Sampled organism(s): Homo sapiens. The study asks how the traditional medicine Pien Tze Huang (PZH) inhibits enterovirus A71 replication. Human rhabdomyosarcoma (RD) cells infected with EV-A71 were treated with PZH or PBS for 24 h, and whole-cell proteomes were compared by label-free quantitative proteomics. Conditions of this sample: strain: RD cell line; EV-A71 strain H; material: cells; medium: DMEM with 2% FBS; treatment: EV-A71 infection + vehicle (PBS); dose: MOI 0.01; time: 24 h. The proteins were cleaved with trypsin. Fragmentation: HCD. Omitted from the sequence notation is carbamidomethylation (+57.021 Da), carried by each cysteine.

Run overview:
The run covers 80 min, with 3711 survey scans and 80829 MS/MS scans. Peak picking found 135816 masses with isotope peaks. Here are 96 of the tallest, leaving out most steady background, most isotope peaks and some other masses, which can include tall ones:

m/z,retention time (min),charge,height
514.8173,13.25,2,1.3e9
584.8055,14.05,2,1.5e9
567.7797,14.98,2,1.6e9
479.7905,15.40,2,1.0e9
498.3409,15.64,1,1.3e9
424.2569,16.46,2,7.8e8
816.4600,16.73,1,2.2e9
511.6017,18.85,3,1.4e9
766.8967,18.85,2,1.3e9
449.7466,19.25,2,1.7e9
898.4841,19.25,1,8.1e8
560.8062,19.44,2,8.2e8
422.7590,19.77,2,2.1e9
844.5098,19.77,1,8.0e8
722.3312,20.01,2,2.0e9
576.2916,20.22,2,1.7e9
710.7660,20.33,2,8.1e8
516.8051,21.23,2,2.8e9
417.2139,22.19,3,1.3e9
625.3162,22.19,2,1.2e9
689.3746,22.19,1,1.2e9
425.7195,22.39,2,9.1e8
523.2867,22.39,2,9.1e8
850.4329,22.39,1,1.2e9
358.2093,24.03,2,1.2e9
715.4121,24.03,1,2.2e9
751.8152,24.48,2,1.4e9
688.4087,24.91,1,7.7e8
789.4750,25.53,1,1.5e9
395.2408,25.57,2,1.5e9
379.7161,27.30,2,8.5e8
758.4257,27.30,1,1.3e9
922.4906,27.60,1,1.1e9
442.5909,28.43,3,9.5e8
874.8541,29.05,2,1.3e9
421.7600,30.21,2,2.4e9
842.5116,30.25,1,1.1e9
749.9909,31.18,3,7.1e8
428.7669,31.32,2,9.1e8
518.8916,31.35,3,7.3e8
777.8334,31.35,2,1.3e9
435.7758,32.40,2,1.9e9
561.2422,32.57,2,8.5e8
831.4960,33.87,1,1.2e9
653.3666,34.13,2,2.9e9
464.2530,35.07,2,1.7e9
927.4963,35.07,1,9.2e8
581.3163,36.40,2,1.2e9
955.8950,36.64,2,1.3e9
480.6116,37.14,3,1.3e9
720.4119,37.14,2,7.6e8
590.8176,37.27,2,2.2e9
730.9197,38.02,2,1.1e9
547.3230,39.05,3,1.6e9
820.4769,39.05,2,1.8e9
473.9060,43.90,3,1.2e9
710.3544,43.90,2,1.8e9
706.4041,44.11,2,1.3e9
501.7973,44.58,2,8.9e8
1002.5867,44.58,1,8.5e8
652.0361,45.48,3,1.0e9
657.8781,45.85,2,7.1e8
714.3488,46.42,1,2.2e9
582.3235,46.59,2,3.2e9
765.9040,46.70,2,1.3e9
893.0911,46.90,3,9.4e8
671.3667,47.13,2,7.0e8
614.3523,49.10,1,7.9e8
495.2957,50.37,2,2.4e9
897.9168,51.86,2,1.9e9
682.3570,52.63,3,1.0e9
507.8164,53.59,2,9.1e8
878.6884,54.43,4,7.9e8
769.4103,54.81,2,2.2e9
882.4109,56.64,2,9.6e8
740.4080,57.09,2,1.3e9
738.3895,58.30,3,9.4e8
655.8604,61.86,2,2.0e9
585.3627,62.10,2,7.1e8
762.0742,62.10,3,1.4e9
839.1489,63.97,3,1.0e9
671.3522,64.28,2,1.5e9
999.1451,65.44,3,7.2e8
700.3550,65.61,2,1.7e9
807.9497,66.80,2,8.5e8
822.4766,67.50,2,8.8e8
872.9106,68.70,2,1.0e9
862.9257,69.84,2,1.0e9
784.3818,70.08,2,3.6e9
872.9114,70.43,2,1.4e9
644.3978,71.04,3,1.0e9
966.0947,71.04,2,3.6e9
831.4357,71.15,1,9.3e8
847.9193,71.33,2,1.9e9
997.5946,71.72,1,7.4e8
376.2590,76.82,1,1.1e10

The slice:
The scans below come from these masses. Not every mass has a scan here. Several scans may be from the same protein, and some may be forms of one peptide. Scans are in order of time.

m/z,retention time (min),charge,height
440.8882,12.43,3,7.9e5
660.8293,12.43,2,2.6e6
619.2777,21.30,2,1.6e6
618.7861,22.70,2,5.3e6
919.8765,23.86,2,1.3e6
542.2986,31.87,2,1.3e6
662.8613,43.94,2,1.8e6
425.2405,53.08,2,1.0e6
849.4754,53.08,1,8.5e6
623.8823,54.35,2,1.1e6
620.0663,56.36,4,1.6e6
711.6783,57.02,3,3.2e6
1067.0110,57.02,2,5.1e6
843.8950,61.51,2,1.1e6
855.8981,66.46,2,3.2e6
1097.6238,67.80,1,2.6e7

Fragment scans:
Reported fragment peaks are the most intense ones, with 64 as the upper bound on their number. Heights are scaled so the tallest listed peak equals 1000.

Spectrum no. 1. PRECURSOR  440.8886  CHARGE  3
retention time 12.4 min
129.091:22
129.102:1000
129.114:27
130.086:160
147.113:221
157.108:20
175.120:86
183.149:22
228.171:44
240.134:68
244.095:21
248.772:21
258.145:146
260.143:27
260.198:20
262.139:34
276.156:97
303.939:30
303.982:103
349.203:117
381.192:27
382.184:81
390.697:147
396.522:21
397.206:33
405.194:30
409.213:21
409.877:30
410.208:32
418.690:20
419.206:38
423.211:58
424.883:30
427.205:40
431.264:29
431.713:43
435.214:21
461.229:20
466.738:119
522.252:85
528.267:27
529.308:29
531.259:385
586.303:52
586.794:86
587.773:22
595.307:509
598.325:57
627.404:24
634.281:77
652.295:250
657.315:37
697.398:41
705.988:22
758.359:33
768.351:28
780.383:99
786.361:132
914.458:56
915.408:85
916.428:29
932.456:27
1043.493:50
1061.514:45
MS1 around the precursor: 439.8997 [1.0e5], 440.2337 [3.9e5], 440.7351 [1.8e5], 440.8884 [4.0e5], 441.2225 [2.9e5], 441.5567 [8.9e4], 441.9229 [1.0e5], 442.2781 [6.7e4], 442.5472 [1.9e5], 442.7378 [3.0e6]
Fragment annotation: 129.102 -> y(1)-18, 129.114 -> Imm-R, 130.086 -> y(1)-17, 147.113 -> y(1), 258.145 -> y(2)-18, 260.143 -> b(2), 276.156 -> y(2), 397.206 -> y(9)(3+), 405.194 -> y(3), 435.214 -> precursor-17(3+), 466.738 -> y(7)(2+), 522.252 -> y(8)-18(2+), 531.259 -> y(8)(2+), 586.303 -> y(9)-18(2+), 586.794 -> y(9)-17(2+), 587.773 -> b(9)(2+), 595.307 -> y(9)(2+), 914.458 -> y(7)-18, 1043.493 -> y(8)-18, 1061.514 -> y(8)
Best hit: MKELREEEEK [99%]

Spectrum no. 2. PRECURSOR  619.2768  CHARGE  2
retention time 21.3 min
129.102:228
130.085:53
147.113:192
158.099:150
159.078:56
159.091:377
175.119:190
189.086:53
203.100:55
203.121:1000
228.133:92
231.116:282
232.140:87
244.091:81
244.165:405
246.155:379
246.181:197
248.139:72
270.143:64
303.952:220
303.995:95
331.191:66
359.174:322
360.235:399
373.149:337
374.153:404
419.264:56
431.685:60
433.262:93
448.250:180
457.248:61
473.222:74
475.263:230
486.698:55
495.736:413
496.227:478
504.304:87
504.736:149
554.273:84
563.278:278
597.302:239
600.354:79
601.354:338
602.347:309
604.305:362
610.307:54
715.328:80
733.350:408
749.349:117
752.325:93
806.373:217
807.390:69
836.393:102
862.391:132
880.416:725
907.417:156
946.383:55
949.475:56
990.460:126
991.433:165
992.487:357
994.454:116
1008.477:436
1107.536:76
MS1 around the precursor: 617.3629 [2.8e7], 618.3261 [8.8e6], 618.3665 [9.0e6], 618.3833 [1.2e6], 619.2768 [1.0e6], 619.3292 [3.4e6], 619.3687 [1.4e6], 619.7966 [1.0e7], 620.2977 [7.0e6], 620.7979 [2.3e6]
Fragment annotation: 159.091 -> Imm-W, 175.119 -> y(1), 244.091 -> b(3), 448.250 -> y(4), 563.278 -> y(5), 749.349 -> y(6), 806.373 -> y(7), 907.417 -> y(8), 994.454 -> y(9)
Best hit: GDASTGWN(+0.98)SVSR [90%]

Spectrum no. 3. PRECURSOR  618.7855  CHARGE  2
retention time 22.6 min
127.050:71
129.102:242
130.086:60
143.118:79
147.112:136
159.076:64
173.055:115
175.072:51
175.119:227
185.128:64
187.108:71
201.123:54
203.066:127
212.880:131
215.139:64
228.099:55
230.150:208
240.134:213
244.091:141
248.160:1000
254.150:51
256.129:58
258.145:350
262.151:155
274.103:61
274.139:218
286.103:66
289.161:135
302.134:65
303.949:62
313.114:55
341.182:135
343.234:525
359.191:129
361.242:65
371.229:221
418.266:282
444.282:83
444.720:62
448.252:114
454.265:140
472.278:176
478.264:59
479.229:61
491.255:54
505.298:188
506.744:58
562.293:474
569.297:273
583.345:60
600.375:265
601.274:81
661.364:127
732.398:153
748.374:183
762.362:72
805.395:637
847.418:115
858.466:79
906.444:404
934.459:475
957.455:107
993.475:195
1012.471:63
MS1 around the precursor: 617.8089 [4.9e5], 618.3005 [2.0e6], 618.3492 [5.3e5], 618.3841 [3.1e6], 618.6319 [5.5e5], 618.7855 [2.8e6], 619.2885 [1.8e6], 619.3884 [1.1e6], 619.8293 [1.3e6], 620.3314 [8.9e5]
Relative to scan 2, the neutral mass is about 0.98 Da lighter. Recurring here: scan 2's b(3), y(1) and y(4). Moved by the same mass: scan 2's y(5) to 562.293, y(6) to 748.374, y(7) to 805.395, y(8) to 906.444, y(9) to 993.475.
Fragment annotation: 173.055 -> b(2), 175.119 -> y(1), 244.091 -> b(3), 256.129 -> internal-SVS-18, 262.151 -> y(2), 274.103 -> internal-DAS, 274.139 -> internal-SVS, 313.114 -> b(4)-18, 444.720 -> y(8)-18(2+), 448.252 -> y(4), 562.293 -> y(5), 748.374 -> y(6), 805.395 -> y(7), 906.444 -> y(8), 993.475 -> y(9)
Best hit: GDASTGWNSVSR [99%]

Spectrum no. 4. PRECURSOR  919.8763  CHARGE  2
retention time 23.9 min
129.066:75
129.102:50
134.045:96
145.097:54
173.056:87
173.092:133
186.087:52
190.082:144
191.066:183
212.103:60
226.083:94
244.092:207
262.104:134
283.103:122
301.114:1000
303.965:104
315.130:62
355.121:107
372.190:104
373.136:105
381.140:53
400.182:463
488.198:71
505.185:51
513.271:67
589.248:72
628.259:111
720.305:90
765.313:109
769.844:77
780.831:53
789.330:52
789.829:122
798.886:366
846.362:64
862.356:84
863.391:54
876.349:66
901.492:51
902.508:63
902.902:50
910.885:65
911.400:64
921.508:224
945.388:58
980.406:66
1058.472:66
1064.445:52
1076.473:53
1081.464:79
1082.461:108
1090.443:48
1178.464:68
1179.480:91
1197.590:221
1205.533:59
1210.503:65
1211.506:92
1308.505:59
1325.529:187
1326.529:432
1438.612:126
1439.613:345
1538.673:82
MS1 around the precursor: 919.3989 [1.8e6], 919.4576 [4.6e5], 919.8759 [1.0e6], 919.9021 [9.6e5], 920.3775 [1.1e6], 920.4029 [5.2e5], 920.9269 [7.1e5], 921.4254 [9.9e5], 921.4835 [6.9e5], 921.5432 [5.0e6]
Fragment annotation: 134.045 -> y(1), 145.097 -> a(2), 173.056 -> y(2)-18, 173.092 -> b(2), 191.066 -> y(2), 244.092 -> y(3)-18, 262.104 -> y(3), 315.130 -> internal-NEA, 373.136 -> y(4)-18, 488.198 -> b(5), 505.185 -> y(5), 589.248 -> b(6), 876.349 -> y(8), 945.388 -> b(10)-18, 1058.472 -> b(11)-18, 1076.473 -> b(11)
Best hit: TAEN(+0.98)ATSGETLEENEAGD [95%]

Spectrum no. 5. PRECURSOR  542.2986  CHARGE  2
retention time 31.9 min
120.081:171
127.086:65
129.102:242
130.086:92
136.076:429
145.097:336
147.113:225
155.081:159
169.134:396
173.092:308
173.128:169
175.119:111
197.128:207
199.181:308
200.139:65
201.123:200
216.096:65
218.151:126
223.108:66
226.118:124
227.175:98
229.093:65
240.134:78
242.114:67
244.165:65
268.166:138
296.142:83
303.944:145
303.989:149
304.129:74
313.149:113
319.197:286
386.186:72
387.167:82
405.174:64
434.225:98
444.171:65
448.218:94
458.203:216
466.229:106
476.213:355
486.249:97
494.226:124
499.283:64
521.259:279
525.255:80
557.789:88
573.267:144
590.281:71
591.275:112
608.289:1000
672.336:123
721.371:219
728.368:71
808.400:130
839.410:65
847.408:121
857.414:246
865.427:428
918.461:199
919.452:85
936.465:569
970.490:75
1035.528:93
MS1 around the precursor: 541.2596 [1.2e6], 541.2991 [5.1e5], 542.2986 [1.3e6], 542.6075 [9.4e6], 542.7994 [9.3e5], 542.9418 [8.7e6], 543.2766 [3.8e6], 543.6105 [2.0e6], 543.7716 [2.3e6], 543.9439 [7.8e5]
Fragment annotation: 129.102 -> y(1)-18, 130.086 -> y(1)-17, 147.113 -> y(1), 199.181 -> a(2), 227.175 -> b(2), 486.249 -> y(4), 728.368 -> y(6), 839.410 -> y(7)-18, 857.414 -> y(7), 919.452 -> b(8)-18, 970.490 -> y(8)
Best hit: LLEEIHAMK [85%] / something unlisted [15%]

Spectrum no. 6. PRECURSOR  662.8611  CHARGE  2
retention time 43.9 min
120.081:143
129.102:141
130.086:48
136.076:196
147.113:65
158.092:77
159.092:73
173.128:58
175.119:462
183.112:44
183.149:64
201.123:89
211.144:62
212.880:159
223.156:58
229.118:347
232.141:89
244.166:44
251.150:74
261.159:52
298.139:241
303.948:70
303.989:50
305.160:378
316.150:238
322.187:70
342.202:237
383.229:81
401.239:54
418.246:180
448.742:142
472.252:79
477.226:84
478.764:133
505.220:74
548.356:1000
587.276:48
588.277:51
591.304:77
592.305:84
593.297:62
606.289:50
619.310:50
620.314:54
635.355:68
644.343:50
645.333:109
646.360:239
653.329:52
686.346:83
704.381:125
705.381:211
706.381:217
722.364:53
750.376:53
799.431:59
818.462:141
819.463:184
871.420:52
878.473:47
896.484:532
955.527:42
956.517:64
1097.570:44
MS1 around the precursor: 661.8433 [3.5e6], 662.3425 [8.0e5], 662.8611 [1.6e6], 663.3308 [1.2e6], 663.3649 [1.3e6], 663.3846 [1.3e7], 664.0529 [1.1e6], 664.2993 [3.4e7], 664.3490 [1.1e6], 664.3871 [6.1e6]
Fragment annotation: 129.102 -> y(1)-18, 130.086 -> y(1)-17, 147.113 -> y(1), 201.123 -> a(2), 229.118 -> b(2), 298.139 -> b(3)-18, 316.150 -> b(3), 448.742 -> y(8)(2+), 472.252 -> y(4), 587.276 -> y(5), 686.346 -> y(6), 799.431 -> y(7), 878.473 -> y(8)-18, 896.484 -> y(8)
Best hit: LDSLPLVDTHSK [99%]

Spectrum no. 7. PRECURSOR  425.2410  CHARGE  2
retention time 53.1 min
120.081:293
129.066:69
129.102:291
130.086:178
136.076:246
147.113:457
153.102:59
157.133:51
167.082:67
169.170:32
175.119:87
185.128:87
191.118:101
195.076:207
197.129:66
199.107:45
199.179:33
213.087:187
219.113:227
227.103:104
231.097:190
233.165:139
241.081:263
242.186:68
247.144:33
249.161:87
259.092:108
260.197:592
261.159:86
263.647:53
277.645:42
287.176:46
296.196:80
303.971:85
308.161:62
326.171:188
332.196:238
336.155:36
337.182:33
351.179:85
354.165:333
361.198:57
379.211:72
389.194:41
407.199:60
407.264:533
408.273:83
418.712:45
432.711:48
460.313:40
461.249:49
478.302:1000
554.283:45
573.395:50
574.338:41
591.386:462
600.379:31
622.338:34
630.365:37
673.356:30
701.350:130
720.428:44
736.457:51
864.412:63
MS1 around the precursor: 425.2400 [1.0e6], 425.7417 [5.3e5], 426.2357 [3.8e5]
Fragment annotation: 120.081 -> Imm-F, 129.102 -> y(1)-18, 130.086 -> y(1)-17, 147.113 -> y(1), 157.133 -> internal-IA-28, 185.128 -> internal-IA, 191.118 -> internal-AF-28, 219.113 -> internal-AF, 231.097 -> a(2), 233.165 -> internal-FL-28, 241.081 -> b(2)-18, 242.186 -> y(2)-18, 259.092 -> b(2), 260.197 -> y(2), 261.159 -> internal-FL, 296.196 -> y(5)(2+), 332.196 -> internal-IAF, 354.165 -> b(3)-18, 407.264 -> y(3), 478.302 -> y(4), 591.386 -> y(5), 720.428 -> y(6)
Best hit: EEIAFLK [99%]

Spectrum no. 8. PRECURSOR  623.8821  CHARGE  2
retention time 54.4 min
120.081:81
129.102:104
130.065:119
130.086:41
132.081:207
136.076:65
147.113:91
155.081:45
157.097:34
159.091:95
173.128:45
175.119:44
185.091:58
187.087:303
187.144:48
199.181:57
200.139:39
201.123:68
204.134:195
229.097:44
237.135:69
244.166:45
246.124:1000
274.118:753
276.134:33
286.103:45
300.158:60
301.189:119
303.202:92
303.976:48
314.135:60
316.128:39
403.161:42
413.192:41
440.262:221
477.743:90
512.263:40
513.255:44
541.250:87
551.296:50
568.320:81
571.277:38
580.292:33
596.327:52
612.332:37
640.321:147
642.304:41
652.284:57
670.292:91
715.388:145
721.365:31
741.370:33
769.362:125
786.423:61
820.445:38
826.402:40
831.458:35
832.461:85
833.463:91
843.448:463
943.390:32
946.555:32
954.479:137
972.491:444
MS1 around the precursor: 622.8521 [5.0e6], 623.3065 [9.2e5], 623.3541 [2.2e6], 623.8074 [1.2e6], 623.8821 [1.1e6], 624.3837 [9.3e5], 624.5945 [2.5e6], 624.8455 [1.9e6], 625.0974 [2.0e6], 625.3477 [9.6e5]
Fragment annotation: 129.102 -> y(1)-18, 130.086 -> y(1)-17, 147.113 -> y(1), 155.081 -> b(2), 204.134 -> y(2), 301.189 -> y(3)
Best hit: GPLAAGLGPLVPGK [50%] / something unlisted [50%]

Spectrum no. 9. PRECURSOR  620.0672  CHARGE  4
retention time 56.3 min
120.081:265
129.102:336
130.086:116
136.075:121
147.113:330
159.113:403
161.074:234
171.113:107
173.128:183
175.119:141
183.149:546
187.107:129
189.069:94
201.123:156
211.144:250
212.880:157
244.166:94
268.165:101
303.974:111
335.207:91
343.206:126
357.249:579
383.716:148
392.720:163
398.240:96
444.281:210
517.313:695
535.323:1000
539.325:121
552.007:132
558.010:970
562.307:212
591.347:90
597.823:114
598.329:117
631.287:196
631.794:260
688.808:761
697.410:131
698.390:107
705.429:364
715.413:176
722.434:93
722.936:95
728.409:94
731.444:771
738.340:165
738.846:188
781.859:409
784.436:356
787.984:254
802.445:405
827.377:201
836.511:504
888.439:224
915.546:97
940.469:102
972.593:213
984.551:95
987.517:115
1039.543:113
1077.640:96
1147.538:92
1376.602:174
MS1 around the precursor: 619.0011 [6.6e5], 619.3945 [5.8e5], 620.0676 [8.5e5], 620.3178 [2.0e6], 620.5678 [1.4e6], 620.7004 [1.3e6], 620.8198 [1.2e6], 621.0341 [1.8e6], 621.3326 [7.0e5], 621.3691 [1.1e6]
Fragment annotation: 120.081 -> Imm-F, 129.102 -> y(1)-18, 130.086 -> y(1)-17, 147.113 -> y(1), 357.249 -> y(3), 392.720 -> b(8)-18(2+), 444.281 -> y(4), 517.313 -> b(5), 591.347 -> y(5), 688.808 -> y(11)(2+), 697.410 -> b(7)-18, 698.390 -> b(7)-17, 715.413 -> b(7), 728.409 -> y(6), 738.340 -> y(12)(2+), 738.846 -> y(12)(2+) isotope, 781.859 -> y(13)(2+), 784.436 -> b(8)-18, 802.445 -> b(8), 888.439 -> y(7), 984.551 -> b(10)-18, 987.517 -> y(8), 1147.538 -> y(9), 1376.602 -> y(11)
Best hit: KGIAFPTSISVN(+0.98)NCVCHFSPLK [55%] / KGIAFPTSISVNN(+0.98)CVCHFSPLK [40%]
Same sequence; the site is what is uncertain.

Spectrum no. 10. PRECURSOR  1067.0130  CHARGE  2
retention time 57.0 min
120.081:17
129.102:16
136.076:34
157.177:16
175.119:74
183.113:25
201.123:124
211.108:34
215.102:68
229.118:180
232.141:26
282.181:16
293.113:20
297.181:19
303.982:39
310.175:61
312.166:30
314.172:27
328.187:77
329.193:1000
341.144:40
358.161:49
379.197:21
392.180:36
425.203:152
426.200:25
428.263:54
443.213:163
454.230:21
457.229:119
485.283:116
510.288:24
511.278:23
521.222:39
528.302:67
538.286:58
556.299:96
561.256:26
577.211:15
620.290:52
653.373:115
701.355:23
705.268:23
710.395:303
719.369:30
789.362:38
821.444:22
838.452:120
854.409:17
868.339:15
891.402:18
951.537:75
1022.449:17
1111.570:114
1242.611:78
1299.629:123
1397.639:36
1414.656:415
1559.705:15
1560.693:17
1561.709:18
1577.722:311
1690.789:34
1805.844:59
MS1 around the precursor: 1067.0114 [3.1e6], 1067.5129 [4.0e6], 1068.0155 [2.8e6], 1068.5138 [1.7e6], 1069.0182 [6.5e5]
Fragment annotation: 136.076 -> Imm-Y, 175.119 -> y(1), 201.123 -> a(2), 211.108 -> b(2)-18, 215.102 -> internal-VD, 229.118 -> b(2), 232.141 -> y(2), 310.175 -> b(3)-18, 312.166 -> y(3)-17, 314.172 -> internal-VVD, 328.187 -> b(3), 329.193 -> y(3), 392.180 -> internal-DLY, 425.203 -> b(4)-18, 428.263 -> y(4), 443.213 -> b(4), 485.283 -> y(5), 528.302 -> a(5), 538.286 -> b(5)-18, 556.299 -> b(5), 653.373 -> y(7), 701.355 -> b(6)-18, 710.395 -> y(8), 789.362 -> y(15)(2+), 838.452 -> y(9), 891.402 -> b(8), 951.537 -> y(10), 1022.449 -> b(9), 1111.570 -> y(11), 1242.611 -> y(12), 1299.629 -> y(13), 1397.639 -> y(14)-17, 1414.656 -> y(14), 1690.789 -> y(16), 1805.844 -> y(17)
Best hit: EVVDLYN(+0.98)GMCLQGPAGVPGR [99%]

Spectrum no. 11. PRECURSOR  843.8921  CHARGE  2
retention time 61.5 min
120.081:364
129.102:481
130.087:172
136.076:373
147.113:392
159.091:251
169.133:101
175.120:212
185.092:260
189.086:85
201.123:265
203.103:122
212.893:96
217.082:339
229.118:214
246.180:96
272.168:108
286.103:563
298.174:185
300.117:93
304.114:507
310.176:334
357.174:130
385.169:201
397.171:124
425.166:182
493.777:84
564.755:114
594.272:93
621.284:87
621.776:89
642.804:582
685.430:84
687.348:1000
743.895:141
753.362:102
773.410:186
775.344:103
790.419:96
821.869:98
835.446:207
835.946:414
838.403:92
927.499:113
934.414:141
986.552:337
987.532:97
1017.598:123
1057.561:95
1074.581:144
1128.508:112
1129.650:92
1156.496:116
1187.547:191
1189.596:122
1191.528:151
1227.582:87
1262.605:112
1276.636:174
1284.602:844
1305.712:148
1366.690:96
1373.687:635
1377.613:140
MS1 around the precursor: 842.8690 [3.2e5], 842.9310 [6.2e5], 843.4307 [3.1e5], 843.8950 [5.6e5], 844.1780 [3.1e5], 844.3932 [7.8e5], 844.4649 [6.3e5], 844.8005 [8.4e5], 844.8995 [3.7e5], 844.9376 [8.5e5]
Fragment annotation: 129.102 -> y(1)-18, 130.087 -> y(1)-17, 136.076 -> Imm-Y, 147.113 -> y(1), 159.091 -> Imm-W, 189.086 -> a(2), 217.082 -> b(2), 286.103 -> b(3)-18, 298.174 -> internal-PVT, 304.114 -> b(3), 310.176 -> y(2), 385.169 -> b(4)-18, 594.272 -> y(9)(2+), 642.804 -> y(10)(2+), 934.414 -> b(9), 1187.547 -> y(9), 1191.528 -> b(11), 1284.602 -> y(10), 1377.613 -> b(12)
Best hit: SESVPPVTDWAWYK + a sodium ion in place of a proton (+21.982 Da) (site open) [90%]

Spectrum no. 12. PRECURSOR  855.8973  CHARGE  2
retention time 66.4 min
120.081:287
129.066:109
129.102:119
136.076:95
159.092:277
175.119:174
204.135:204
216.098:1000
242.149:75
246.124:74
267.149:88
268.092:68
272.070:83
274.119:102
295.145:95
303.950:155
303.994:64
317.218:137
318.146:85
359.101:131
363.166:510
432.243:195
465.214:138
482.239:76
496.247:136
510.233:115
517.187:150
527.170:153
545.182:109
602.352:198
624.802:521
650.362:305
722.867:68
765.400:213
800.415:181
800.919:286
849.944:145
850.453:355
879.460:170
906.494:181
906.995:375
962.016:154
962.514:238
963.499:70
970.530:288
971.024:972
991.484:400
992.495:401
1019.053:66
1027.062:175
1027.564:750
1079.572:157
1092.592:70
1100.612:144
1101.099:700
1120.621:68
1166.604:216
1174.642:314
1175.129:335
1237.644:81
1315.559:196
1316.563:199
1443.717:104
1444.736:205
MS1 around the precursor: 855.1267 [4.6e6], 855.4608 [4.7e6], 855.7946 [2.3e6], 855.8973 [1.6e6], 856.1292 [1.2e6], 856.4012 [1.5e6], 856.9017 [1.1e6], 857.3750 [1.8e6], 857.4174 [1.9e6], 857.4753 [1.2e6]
Fragment annotation: 129.102 -> y(1)-18, 136.076 -> Imm-Y, 159.092 -> Imm-W, 204.135 -> y(2), 272.070 -> b(2), 317.218 -> y(3), 359.101 -> b(3), 432.243 -> y(4), 517.187 -> a(4), 527.170 -> b(4)-18, 545.182 -> b(4), 602.352 -> y(6), 879.460 -> y(8), 1079.572 -> y(10), 1166.604 -> y(11)
Best hit: (-17.03)-QCSWSSLNYGIDLGK [99%]

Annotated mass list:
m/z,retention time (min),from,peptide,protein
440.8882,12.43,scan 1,MKELREEEEK,ZMAT2
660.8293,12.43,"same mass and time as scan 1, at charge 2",MKELREEEEK,ZMAT2
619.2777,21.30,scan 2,GDASTGWN(+0.98)SVSR,CTHRC1
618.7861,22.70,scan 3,GDASTGWNSVSR,CTHRC1
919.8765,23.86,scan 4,TAEN(+0.98)ATSGETLEENEAGD,PA2G4
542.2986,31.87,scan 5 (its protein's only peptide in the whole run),LLEEIHAMK,SRFBP1 (rests on one peptide)
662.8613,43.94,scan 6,LDSLPLVDTHSK,VIM
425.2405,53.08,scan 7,EEIAFLK,VIM (or a close relative)
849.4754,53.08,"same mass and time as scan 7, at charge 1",EEIAFLK,VIM (or a close relative)
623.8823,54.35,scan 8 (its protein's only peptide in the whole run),GPLAAGLGPLVPGK (uncertain),"MAFG, if the peptide is right (rests on one peptide)"
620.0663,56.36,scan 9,KGIAFPTSISVN(+0.98)NCVCHFSPLK (site uncertain),PA2G4
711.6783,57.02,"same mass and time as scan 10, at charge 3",EVVDLYN(+0.98)GMCLQGPAGVPGR,CTHRC1
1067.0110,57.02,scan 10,EVVDLYN(+0.98)GMCLQGPAGVPGR,CTHRC1
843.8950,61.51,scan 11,"SESVPPVTDWAWYK, carrying a sodium ion in place of a proton (+21.982 Da) at an undetermined site",BSG
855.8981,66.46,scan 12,(-17.03)-QCSWSSLNYGIDLGK,CTHRC1
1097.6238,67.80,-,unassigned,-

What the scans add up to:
- Scans 2, 3, 10 and 12: 3 peptides of Collagen triple helix repeat-containing protein 1 (CTHRC1, Q96CG8). These scans cover residues 46-65, 108-122 and 224-235 of its 243 residues.
- Scans 4 and 9: 2 peptides of Proliferation-associated protein 2G4 (PA2G4, Q9UQ80). These scans cover residues 72-93 and 377-394 of its 394 residues.
- Scans 6 and 7: 2 peptides of Vimentin (VIM, P08670). These scans cover residues 229-235 and 428-439 of its 466 residues. 1 of the peptides could also come from a close relative.